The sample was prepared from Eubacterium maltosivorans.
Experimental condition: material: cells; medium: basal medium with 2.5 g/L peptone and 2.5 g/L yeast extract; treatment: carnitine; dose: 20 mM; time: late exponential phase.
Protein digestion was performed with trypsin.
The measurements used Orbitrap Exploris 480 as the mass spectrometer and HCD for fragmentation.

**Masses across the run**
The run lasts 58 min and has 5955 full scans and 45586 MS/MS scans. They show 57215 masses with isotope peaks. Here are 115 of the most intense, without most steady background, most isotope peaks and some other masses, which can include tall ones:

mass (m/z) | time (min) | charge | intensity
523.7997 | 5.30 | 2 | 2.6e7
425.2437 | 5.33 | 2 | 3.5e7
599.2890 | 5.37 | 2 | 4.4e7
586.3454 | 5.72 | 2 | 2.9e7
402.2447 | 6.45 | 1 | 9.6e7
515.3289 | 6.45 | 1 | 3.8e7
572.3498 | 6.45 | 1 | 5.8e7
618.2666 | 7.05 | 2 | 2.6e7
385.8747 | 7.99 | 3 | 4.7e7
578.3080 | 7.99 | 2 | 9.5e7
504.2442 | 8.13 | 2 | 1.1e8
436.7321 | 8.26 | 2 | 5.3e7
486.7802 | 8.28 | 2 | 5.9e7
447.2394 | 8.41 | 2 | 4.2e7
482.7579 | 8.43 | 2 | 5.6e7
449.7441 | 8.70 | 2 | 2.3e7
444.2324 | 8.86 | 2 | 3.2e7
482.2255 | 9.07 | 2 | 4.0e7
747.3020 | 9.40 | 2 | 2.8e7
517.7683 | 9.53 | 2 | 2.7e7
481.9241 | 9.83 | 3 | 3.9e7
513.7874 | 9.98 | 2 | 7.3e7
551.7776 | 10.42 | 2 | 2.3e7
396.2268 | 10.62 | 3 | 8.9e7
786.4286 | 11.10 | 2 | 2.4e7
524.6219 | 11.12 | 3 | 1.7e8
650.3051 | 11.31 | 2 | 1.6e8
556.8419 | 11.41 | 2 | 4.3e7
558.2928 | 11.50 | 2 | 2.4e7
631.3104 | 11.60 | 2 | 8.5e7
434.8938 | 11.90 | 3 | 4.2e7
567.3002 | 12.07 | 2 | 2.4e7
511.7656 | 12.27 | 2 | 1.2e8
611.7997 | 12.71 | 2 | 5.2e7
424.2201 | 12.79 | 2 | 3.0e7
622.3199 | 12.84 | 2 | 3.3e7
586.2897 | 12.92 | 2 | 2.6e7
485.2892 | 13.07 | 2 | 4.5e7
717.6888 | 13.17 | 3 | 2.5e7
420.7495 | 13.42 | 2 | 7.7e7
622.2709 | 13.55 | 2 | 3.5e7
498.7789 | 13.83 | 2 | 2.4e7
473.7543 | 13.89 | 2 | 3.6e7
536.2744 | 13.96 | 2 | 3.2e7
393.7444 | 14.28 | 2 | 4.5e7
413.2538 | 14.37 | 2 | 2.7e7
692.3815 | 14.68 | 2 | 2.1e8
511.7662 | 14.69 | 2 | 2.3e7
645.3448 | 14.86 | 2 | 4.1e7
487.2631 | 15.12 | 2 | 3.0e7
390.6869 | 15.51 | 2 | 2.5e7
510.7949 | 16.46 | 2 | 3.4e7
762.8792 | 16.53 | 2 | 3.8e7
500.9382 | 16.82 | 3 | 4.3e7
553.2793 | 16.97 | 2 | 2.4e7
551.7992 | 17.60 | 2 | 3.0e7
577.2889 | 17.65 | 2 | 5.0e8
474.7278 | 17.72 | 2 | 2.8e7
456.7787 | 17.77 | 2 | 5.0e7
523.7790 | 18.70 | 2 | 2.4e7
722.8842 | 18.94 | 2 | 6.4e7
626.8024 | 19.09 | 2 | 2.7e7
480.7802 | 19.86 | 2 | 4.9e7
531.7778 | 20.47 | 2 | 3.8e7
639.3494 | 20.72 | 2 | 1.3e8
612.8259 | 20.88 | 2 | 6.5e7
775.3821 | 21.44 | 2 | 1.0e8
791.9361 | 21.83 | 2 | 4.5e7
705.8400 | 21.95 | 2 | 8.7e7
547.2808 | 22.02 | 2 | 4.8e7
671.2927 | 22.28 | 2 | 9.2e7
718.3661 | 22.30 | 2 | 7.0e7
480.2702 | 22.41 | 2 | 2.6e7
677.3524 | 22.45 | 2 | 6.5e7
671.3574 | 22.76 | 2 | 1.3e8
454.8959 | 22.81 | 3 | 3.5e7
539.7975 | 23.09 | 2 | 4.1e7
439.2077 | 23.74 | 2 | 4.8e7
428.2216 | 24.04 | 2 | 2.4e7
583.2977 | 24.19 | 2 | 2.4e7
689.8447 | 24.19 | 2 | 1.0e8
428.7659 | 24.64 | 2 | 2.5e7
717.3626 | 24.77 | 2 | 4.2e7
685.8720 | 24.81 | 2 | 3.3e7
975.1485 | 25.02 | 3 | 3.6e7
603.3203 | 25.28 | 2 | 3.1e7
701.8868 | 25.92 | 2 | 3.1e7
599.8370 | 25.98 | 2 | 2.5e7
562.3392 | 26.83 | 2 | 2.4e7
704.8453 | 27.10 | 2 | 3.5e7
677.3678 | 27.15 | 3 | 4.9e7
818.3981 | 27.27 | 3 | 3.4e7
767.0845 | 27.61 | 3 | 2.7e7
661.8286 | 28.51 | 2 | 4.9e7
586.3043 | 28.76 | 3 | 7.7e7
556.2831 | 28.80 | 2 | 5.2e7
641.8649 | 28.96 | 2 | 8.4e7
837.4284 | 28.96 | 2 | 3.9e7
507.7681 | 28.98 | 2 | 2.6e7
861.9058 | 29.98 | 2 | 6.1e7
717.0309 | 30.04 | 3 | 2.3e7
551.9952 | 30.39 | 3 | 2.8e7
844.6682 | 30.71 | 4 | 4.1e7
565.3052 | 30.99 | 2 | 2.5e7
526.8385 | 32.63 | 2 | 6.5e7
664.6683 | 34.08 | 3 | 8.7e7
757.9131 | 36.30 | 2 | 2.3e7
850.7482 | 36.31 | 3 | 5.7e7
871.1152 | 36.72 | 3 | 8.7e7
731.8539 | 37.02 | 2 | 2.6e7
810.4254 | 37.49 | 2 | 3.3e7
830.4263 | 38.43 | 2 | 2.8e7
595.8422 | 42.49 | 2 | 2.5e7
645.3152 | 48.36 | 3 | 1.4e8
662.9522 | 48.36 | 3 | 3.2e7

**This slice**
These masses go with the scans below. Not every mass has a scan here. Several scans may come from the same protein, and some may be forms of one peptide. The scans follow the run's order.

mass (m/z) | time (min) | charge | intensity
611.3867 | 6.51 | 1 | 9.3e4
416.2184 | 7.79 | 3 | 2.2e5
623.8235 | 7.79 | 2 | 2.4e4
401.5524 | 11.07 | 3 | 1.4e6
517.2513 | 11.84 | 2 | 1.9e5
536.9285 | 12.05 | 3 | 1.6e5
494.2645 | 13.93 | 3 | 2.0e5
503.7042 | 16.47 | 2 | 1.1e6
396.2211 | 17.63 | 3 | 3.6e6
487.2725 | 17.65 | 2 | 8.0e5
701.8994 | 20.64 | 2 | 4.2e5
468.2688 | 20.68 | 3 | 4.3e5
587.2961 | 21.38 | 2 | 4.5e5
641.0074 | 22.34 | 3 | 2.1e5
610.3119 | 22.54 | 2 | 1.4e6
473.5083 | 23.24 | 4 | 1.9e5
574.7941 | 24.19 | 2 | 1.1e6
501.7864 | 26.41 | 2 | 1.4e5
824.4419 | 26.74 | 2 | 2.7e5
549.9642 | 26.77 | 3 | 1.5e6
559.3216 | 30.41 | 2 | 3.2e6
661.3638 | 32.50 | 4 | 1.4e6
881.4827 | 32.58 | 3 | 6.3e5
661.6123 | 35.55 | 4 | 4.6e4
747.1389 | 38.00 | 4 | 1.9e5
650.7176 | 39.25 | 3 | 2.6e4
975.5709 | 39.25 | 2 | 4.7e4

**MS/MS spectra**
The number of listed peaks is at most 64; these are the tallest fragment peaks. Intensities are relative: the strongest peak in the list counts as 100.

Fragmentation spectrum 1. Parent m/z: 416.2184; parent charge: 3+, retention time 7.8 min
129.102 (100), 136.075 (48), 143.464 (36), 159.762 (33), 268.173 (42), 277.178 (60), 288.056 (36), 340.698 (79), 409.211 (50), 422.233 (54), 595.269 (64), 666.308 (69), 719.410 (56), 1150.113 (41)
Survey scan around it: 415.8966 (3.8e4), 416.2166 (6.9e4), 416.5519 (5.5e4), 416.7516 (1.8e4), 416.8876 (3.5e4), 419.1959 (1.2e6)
Potential peptides:
  TKHTIAGEFDK (0.90)
Source protein: Uncharacterized protein (CPZ25_004985, A0A2A5TG40)
What each peak is: 129.10 y1-H2O; 409.21 y3; 595.27 y5; 666.31 y6

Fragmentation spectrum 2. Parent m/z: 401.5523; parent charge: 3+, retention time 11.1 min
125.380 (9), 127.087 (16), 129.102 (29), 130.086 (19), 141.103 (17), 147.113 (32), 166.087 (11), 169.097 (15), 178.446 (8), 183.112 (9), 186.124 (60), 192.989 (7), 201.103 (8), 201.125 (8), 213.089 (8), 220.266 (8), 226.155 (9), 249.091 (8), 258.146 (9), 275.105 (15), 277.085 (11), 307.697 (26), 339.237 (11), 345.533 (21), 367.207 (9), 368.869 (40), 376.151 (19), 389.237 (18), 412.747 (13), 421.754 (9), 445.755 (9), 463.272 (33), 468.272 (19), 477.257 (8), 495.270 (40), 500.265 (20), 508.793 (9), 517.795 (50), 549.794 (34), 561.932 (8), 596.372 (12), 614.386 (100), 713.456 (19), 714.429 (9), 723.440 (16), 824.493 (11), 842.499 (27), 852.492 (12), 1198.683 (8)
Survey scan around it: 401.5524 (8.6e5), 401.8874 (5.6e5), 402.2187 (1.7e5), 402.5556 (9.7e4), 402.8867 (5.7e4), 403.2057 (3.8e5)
Potential peptides:
  NVM[Oxidation]EVPKLEK (0.99)
Source protein: Large ribosomal subunit protein uL5 (rplE, A0A4P9C8B4)
What each peak is: 129.10 y1-H2O; 130.09 y1-NH3; 147.11 y1; 186.12 a2; 226.16 PK internal; 249.09 M[Oxidation]E-CO internal; 258.15 y2-H2O; 277.09 M[Oxidation]E internal; 307.70 y5(2+); 339.24 PKL internal; 376.15 VM[Oxidation]E internal; 389.24 y3; 412.75 y7-H2O(2+); 421.75 y7(2+); 463.27 y8-CH4SO(2+); 495.27 y8(2+); 596.37 y5-H2O; 614.39 y5; 713.46 y6; 824.49 y7-H2O; 842.50 y7

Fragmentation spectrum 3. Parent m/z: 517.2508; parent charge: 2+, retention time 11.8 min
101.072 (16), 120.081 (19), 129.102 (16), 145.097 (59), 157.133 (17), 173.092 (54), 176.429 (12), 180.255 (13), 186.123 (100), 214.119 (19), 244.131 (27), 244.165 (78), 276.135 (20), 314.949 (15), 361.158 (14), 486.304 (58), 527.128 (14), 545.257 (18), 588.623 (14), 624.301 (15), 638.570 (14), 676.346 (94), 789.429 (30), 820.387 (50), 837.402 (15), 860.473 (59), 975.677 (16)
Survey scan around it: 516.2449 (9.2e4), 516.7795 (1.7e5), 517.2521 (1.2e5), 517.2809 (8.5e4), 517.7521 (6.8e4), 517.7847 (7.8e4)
Potential peptides:
  NVFQADDPK (0.90)
Source protein: 3-hydroxy-5-phosphonooxypentane-2,4-dione thiolase (CPZ25_008810, A0A4P9C9K5)
What each peak is: 101.07 immonium Q; 120.08 immonium F; 129.10 y1-H2O; 186.12 a2; 214.12 b2; 244.17 y2; 545.26 y5; 820.39 y7

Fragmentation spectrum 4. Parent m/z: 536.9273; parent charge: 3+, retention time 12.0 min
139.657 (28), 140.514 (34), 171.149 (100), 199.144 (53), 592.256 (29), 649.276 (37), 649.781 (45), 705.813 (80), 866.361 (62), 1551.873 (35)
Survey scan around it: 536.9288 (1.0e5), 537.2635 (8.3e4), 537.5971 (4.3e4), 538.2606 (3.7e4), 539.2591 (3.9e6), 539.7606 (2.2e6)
Potential peptides:
  VVINM[Oxidation]GLGDCKDNSK (0.90)
Source protein: Large ribosomal subunit protein uL5 (rplE, A0A4P9C8B4)
What each peak is: 171.15 a2; 199.14 b2; 592.26 y11(2+); 649.28 y12(2+); 649.78 y12(2+)+i; 705.81 y13(2+); 866.36 y8

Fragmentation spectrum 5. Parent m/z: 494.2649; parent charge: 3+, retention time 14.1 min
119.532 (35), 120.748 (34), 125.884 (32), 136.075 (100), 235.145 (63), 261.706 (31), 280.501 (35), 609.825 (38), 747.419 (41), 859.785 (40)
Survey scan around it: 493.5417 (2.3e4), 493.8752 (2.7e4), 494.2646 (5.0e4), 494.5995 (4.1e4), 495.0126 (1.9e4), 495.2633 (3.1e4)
Potential peptides:
  YVDVKEPFKAER (0.60)
Source protein: Uncharacterized protein (CPZ25_018520, A0A4P9CER1), if the peptide is right
What each peak is: 136.08 immonium Y; 235.15 a2; 609.83 y10(2+); 747.42 y6

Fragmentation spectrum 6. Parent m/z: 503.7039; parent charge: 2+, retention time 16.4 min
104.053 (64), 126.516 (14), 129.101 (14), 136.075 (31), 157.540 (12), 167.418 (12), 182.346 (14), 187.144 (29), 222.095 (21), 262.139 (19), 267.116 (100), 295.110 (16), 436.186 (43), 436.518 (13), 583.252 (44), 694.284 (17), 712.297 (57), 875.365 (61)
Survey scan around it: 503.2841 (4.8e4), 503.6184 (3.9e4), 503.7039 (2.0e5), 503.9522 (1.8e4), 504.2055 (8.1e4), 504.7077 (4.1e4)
Potential peptides:
  MYEFC[Propionamide]DK (0.90)
Source protein: Large ribosomal subunit protein uL5 (rplE, A0A4P9C8B4)
What each peak is: 104.05 immonium M; 129.10 y1-H2O; 136.08 immonium Y; 262.14 y2; 267.12 a2; 295.11 b2; 436.19 y3; 583.25 y4; 694.28 y5-H2O; 712.30 y5; 875.37 y6

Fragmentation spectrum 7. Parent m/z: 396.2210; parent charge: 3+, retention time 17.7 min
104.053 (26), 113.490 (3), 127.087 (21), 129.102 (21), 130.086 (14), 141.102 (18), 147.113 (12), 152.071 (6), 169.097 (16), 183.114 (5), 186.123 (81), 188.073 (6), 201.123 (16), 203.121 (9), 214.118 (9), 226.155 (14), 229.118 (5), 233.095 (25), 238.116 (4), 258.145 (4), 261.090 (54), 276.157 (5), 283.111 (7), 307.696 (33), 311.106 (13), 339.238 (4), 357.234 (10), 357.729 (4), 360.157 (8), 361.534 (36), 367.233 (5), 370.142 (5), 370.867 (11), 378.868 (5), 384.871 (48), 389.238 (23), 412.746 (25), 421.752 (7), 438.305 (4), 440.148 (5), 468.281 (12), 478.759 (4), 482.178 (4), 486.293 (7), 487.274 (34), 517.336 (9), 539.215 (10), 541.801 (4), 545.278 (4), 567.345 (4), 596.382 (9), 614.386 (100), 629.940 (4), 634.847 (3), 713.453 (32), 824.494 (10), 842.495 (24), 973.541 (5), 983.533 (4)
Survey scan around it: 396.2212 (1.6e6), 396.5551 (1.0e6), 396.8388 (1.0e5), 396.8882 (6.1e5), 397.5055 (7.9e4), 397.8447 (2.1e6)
Compared with scan 2, the neutral mass is about 15.99 Da lighter. The peaks in common include scan 2's y1, y3, y5, y5(2+), y6, y7 and y7(2+). Moved by the same mass, divided by the ion's charge: scan 2's y8(2+) to 487.27.
Potential peptides:
  NVMEVPKLEK (0.99)
Source protein: Large ribosomal subunit protein uL5 (rplE, A0A4P9C8B4)
What each peak is: 104.05 immonium M; 129.10 y1-H2O; 130.09 y1-NH3; 147.11 y1; 186.12 a2; 201.12 EV-CO internal; 214.12 b2; 226.16 PK internal; 229.12 EV internal; 233.10 ME-CO internal; 258.15 y2-H2O; 261.09 ME internal; 276.16 y2; 307.70 y5(2+); 339.24 PKL internal; 357.23 y6(2+); 360.16 VME internal; 389.24 y3; 412.75 y7-H2O(2+); 421.75 y7(2+); 438.31 VPKL internal; 468.28 PKLE internal; 478.76 y8-NH3(2+); 487.27 y8(2+); 517.34 y4; 596.38 y5-H2O; 614.39 y5; 713.45 y6; 824.49 y7-H2O; 842.50 y7; 973.54 y8

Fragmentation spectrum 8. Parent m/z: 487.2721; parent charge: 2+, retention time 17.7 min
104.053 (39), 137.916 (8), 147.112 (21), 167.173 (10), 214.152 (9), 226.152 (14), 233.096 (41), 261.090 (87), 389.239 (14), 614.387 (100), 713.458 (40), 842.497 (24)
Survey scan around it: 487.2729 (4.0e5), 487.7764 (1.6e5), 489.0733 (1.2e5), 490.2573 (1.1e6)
Compared with scan 7, this peptide measures about 213.11 Da lighter. The two peak together, so the shorter may have broken off the longer in the ion source. Shared peaks include scan 7's y1, y3, y5, y6 and y7.
Potential peptides:
  MEVPKLEK (0.99)
Source protein: Large ribosomal subunit protein uL5 (rplE, A0A4P9C8B4)
What each peak is: 104.05 immonium M; 147.11 y1; 233.10 a2; 261.09 b2; 389.24 y3; 614.39 y5; 713.46 y6; 842.50 y7

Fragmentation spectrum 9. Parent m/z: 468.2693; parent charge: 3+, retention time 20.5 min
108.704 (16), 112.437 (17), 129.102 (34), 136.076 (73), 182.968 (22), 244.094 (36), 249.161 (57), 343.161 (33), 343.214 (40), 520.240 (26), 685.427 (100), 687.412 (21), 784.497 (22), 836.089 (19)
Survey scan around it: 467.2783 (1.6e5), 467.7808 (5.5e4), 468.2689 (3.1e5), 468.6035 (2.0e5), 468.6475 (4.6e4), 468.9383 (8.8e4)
Potential peptides:
  YLNEVVPALKEK (0.90)
Source protein: Large ribosomal subunit protein uL5 (rplE, A0A4P9C8B4)
What each peak is: 129.10 y1-H2O; 136.08 immonium Y; 244.09 NE internal; 249.16 a2; 343.16 NEV internal; 343.21 y6(2+); 520.24 b4; 685.43 y6; 784.50 y7

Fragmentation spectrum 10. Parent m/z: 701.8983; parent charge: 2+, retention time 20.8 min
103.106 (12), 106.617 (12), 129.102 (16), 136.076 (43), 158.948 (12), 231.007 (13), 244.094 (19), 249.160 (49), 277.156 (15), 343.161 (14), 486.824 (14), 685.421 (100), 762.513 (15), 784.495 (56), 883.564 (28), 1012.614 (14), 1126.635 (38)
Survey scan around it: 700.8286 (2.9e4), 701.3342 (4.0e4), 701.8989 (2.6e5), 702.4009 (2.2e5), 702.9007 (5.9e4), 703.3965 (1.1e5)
Potential peptides:
  YLNEVVPALKEK (0.90)
Source protein: Large ribosomal subunit protein uL5 (rplE, A0A4P9C8B4)
What each peak is: 129.10 y1-H2O; 136.08 immonium Y; 244.09 NE internal; 249.16 a2; 277.16 b2; 343.16 NEV internal; 685.42 y6; 784.50 y7; 883.56 y8; 1012.61 y9; 1126.64 y10

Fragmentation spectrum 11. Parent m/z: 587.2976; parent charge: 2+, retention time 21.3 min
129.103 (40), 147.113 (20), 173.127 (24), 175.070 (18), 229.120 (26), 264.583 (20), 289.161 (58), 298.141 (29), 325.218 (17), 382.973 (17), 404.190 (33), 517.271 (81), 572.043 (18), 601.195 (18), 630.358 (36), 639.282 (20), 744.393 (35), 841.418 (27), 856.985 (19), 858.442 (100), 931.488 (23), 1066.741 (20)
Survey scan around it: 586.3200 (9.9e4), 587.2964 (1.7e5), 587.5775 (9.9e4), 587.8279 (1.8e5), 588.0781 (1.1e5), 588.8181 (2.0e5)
Potential peptides:
  DSINNIIDNR (0.99)
Source protein: Rrf2 family transcriptional regulator (CPZ25_008980, A0A4P9C7M1)
What each peak is: 175.07 a2; 229.12 ID internal; 289.16 y2; 298.14 b3-H2O; 404.19 y3; 517.27 y4; 630.36 y5; 744.39 y6; 841.42 y7-NH3; 858.44 y7

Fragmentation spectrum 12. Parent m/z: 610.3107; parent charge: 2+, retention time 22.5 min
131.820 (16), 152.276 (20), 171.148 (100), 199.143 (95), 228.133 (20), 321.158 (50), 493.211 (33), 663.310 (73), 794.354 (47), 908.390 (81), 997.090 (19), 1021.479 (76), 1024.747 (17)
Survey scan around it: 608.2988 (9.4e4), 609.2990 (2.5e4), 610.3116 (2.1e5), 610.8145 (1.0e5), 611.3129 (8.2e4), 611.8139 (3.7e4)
Potential peptides:
  VVINMGLGDC[Propionamide]K (0.75)
Source protein: Large ribosomal subunit protein uL5 (rplE, A0A4P9C8B4), if the peptide is right
What each peak is: 171.15 a2; 199.14 b2; 228.13 IN internal; 321.16 y2; 493.21 y4; 663.31 y6; 794.35 y7; 908.39 y8; 1021.48 y9

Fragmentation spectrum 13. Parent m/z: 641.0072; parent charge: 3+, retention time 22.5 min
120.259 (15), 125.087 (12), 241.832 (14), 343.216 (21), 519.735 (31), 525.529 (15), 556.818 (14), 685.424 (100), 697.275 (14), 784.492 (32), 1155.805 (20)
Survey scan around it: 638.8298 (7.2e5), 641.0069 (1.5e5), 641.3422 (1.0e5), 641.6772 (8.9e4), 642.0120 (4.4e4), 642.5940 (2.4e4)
Compared with scan 9, this peptide measures about 518.21 Da heavier. The peaks in common include scan 9's y6, y6(2+) and y7.
Potential peptides:
  M[Oxidation]QDKYLNEVVPALKEK (0.60)
Source protein: Large ribosomal subunit protein uL5 (rplE, A0A4P9C8B4), if the peptide is right
What each peak is: 343.22 y6(2+); 519.74 b8(2+); 685.42 y6; 784.49 y7

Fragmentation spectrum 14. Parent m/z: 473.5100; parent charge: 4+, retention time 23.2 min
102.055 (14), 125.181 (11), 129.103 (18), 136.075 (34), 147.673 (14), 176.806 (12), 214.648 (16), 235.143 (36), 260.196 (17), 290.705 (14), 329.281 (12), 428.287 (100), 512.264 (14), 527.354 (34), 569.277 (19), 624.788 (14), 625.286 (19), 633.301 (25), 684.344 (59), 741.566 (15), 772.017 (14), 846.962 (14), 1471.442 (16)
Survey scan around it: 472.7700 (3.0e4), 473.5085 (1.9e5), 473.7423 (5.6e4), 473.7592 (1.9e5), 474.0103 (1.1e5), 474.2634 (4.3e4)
Potential peptides:
  ARM[Oxidation]QDKYLNEVVPALK (0.90)
Source protein: Large ribosomal subunit protein uL5 (rplE, A0A4P9C8B4)
What each peak is: 102.06 immonium E; 129.10 y1-H2O; 136.08 immonium Y; 214.65 y4(2+); 260.20 y2; 428.29 y4; 527.35 y5; 624.79 b10-NH3(2+); 625.29 b10-NH3(2+)+i; 633.30 b10(2+)

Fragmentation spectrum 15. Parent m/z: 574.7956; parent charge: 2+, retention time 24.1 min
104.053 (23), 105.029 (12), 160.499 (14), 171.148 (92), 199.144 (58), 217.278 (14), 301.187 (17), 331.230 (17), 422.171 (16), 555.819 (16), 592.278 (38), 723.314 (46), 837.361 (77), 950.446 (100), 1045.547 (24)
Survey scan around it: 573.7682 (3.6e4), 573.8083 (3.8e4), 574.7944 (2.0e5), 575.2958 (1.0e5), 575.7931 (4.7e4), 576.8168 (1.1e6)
Potential peptides:
  VVINMGLGDCK (0.99)
Source protein: Large ribosomal subunit protein uL5 (rplE, A0A4P9C8B4)
What each peak is: 104.05 immonium M; 171.15 a2; 199.14 b2; 422.17 y4; 592.28 y6; 723.31 y7; 837.36 y8; 950.45 y9

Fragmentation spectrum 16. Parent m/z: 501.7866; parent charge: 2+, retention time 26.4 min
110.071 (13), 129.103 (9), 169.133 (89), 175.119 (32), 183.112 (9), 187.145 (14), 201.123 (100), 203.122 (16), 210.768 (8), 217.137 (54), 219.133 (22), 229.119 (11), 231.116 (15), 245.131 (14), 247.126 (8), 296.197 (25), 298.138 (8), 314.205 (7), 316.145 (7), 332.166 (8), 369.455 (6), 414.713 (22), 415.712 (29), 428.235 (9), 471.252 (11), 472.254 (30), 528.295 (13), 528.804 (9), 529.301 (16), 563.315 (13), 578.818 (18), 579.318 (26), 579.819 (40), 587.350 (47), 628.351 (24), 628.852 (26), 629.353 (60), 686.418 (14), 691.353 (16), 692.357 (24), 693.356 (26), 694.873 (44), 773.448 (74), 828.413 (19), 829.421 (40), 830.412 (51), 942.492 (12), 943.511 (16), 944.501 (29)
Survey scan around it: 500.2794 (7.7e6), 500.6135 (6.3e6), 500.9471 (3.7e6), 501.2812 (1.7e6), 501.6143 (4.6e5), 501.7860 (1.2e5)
Potential peptides:
  DISVGEIIR selected as M+1 (0.98)
Source protein: Rrf2 family transcriptional regulator (CPZ25_008980, A0A4P9C7M1)
What each peak is: 175.12 y1; 201.12 a2; 229.12 b2; 298.14 b3-H2O; 316.15 b3; 587.35 y5; 686.42 y6; 773.45 y7

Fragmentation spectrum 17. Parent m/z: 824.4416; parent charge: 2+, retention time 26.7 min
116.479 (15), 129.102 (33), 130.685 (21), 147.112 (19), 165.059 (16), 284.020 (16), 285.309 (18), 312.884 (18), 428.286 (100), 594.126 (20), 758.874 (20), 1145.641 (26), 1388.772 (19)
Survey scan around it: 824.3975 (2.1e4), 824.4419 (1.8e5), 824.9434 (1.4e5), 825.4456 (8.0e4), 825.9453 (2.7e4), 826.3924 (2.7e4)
Potential peptides:
  MQDKYLNEVVPALK (0.90)
Source protein: Large ribosomal subunit protein uL5 (rplE, A0A4P9C8B4)
What each peak is: 129.10 y1-H2O; 147.11 y1; 428.29 y4; 1145.64 y10; 1388.77 y12

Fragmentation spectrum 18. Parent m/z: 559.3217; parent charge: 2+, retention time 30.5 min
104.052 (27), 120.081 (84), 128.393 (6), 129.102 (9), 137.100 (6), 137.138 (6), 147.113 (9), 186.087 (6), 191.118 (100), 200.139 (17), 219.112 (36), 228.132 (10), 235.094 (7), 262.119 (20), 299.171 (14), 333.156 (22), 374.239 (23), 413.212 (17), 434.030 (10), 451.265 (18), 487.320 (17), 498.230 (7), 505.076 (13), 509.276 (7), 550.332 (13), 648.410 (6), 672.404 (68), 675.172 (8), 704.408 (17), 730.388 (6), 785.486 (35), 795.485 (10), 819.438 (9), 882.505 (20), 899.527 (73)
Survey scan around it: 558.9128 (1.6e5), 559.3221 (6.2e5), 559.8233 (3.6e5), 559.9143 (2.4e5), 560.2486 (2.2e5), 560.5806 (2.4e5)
Potential peptides:
  AFNLNALNIK (0.99)
Source protein: Flavodoxin family protein (CPZ25_007540, A0A4P9C923)
What each peak is: 120.08 immonium F; 129.10 y1-H2O; 147.11 y1; 186.09 NA internal; 191.12 a2; 200.14 NL-CO internal; 219.11 b2; 228.13 NL internal; 262.12 FN internal; 299.17 LNA internal; 333.16 b3; 374.24 y3; 413.21 NLNA internal; 487.32 y4; 672.40 y6; 785.49 y7; 882.51 y8-NH3; 899.53 y8

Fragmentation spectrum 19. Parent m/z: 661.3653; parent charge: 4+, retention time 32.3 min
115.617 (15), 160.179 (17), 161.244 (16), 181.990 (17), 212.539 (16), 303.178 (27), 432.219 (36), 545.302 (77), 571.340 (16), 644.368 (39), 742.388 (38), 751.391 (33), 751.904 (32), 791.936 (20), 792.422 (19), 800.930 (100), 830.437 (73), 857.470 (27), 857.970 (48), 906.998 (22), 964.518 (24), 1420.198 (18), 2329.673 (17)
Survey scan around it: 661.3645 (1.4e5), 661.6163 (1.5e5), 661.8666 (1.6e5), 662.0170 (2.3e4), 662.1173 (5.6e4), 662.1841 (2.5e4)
Potential peptides:
  IVGIHGSPRPQGNSTVLVDAVLEGAR (0.90)
Source protein: Flavodoxin family protein (CPZ25_007540, A0A4P9C923)
What each peak is: 303.18 y3; 432.22 y4; 545.30 y5; 571.34 y11(2+); 644.37 y6; 742.39 b15-H2O(2+); 751.39 b15(2+); 791.94 b16-H2O(2+); 792.42 b16-NH3(2+); 800.93 b16(2+); 830.44 y8; 857.47 b17(2+); 857.97 b17(2+)+i; 907.00 b18(2+); 964.52 b19(2+)

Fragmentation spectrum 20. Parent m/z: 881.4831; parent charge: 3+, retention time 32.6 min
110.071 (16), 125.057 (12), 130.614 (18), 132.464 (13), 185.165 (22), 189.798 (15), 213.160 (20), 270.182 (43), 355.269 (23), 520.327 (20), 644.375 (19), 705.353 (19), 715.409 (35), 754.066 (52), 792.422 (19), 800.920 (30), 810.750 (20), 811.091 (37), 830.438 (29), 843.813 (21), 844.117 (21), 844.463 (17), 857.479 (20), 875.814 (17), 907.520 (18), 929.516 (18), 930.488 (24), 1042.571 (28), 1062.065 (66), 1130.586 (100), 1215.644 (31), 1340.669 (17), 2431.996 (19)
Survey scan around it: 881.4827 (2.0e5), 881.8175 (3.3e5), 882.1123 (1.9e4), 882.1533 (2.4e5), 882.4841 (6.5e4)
The same neutral mass as scan 19, at another charge and at about the same time. The peaks in common include scan 19's b16(2+), b17(2+), y6 and y8.
Potential peptides:
  IVGIHGSPRPQGNSTVLVDAVLEGAR (0.90)
Source protein: Flavodoxin family protein (CPZ25_007540, A0A4P9C923)
What each peak is: 110.07 immonium H; 185.17 a2; 213.16 b2; 270.18 b3; 520.33 b5; 644.38 y6; 715.41 y7; 792.42 b16-NH3(2+); 800.92 b16(2+); 830.44 y8; 857.48 b17(2+); 875.81 parent-NH3(3+); 929.52 y9; 1042.57 y10; 1062.07 y21(2+); 1130.59 y22(2+); 1215.64 y24(2+)

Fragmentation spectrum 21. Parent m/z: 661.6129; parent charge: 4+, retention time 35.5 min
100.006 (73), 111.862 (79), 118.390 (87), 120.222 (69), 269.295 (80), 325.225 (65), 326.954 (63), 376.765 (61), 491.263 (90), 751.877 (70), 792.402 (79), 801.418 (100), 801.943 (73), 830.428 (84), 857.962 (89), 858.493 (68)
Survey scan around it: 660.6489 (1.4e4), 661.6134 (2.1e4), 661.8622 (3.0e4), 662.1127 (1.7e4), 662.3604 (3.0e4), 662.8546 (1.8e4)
Potential peptides:
  IVGIHGSPRPQGN[Deamidated]STVLVDAVLEGAR (0.30)
  IVGIHGSPRPQ[Deamidated]GNSTVLVDAVLEGAR (0.10)
Same sequence; the site is what is uncertain.
Source protein: Flavodoxin family protein (CPZ25_007540, A0A4P9C923), if the peptide is right
What each peak is, assuming the first: 751.88 b15(2+); 792.40 b16-H2O(2+); 801.42 b16(2+); 830.43 y8; 857.96 b17(2+)

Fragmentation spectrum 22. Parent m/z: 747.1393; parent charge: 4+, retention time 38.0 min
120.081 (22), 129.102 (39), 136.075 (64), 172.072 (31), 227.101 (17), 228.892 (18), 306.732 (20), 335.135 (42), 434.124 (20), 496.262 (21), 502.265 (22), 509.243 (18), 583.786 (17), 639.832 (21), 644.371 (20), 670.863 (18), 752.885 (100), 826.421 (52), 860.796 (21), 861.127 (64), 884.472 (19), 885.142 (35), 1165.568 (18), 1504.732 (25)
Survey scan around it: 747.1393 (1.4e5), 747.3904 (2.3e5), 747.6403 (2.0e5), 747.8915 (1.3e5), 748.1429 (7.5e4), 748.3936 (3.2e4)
Potential peptides:
  GNYAFGIKEQLIFPEIDYDKVEQIR (0.90)
Source protein: Large ribosomal subunit protein uL5 (rplE, A0A4P9C8B4)
What each peak is: 120.08 immonium F; 136.08 immonium Y; 172.07 b2; 227.10 PE internal; 335.14 b3; 502.27 y12(3+); 639.83 y10(2+); 644.37 y5; 752.89 y12(2+); 826.42 y13(2+); 860.80 y21(3+); 884.47 y22(3+)

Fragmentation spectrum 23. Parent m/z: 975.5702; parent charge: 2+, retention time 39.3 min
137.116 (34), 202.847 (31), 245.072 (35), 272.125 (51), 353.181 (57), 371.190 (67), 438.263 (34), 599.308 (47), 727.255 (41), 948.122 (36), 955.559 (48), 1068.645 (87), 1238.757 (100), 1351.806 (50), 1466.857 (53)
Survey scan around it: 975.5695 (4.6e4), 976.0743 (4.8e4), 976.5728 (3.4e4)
Potential peptides:
  EAAVIDLGIIAGQRPVVTK (0.90)
Source protein: Large ribosomal subunit protein uL5 (rplE, A0A4P9C8B4)
What each peak is: 272.13 b3; 353.18 b4-H2O; 371.19 b4; 599.31 b6; 955.56 y9; 1068.65 y10; 1238.76 y12; 1466.86 y14

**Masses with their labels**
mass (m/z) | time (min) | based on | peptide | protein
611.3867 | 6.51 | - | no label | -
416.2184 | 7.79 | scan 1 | TKHTIAGEFDK | Uncharacterized protein (A0A2A5TG40)
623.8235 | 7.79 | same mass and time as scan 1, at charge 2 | TKHTIAGEFDK | Uncharacterized protein (A0A2A5TG40)
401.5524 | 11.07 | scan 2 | NVM[Oxidation]EVPKLEK | rplE
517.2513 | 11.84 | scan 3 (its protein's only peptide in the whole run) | NVFQADDPK | 3-hydroxy-5-phosphonooxypentane-2,4-dione thiolase (A0A4P9C9K5) (rests on one peptide)
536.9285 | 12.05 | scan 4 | VVINM[Oxidation]GLGDCKDNSK | rplE
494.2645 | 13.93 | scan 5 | YVDVKEPFKAER (uncertain) | Uncharacterized protein (A0A4P9CER1), if the peptide is right
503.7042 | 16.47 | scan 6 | MYEFC[Propionamide]DK | rplE
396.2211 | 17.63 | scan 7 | NVMEVPKLEK | rplE
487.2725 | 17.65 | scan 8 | MEVPKLEK | rplE
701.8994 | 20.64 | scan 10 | YLNEVVPALKEK | rplE
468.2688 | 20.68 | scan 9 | YLNEVVPALKEK | rplE
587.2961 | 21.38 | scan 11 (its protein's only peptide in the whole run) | DSINNIIDNR | Rrf2 family transcriptional regulator (A0A4P9C7M1) (rests on one peptide)
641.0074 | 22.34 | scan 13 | M[Oxidation]QDKYLNEVVPALKEK (uncertain) | rplE, if the peptide is right
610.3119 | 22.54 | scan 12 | VVINMGLGDC[Propionamide]K (uncertain) | rplE, if the peptide is right
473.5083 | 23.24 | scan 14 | ARM[Oxidation]QDKYLNEVVPALK | rplE
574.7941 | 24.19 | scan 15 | VVINMGLGDCK | rplE
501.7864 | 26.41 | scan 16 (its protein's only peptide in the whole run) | DISVGEIIR selected as M+1 | Rrf2 family transcriptional regulator (A0A4P9C7M1) (rests on one peptide)
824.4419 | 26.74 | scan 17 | MQDKYLNEVVPALK | rplE
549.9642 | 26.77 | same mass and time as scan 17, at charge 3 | MQDKYLNEVVPALK | rplE
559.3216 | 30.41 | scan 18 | AFNLNALNIK | Flavodoxin family protein (A0A4P9C923)
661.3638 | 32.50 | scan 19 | IVGIHGSPRPQGNSTVLVDAVLEGAR | Flavodoxin family protein (A0A4P9C923)
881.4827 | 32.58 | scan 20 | IVGIHGSPRPQGNSTVLVDAVLEGAR | Flavodoxin family protein (A0A4P9C923)
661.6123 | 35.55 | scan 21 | IVGIHGSPRPQGN[Deamidated]STVLVDAVLEGAR (only a guess) | Flavodoxin family protein (A0A4P9C923), if the peptide is right
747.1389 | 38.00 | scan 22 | GNYAFGIKEQLIFPEIDYDKVEQIR | rplE
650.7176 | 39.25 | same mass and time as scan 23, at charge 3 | EAAVIDLGIIAGQRPVVTK | rplE
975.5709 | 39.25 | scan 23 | EAAVIDLGIIAGQRPVVTK | rplE

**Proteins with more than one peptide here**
- Scans 2, 4, 6, 7, 8, 9, 10, 14, 15, 17, 22 and 23: 10 peptides of Large ribosomal subunit protein uL5 (rplE, A0A4P9C8B4). These scans cover residues 2-19, 24-48, 51-69, 96-102 and 126-150 of its 179 residues. Scans 12 and 13 may belong here too.
- Scans 11 and 16: 2 peptides of Rrf2 family transcriptional regulator (CPZ25_008980, A0A4P9C7M1). These scans cover residues 73-81 and 118-127 of its 135 residues.
- Scans 18, 19 and 20: 2 peptides of Flavodoxin family protein (CPZ25_007540, A0A4P9C923). These scans cover residues 5-30 and 38-47 of its 185 residues. Scan 21 may belong here too.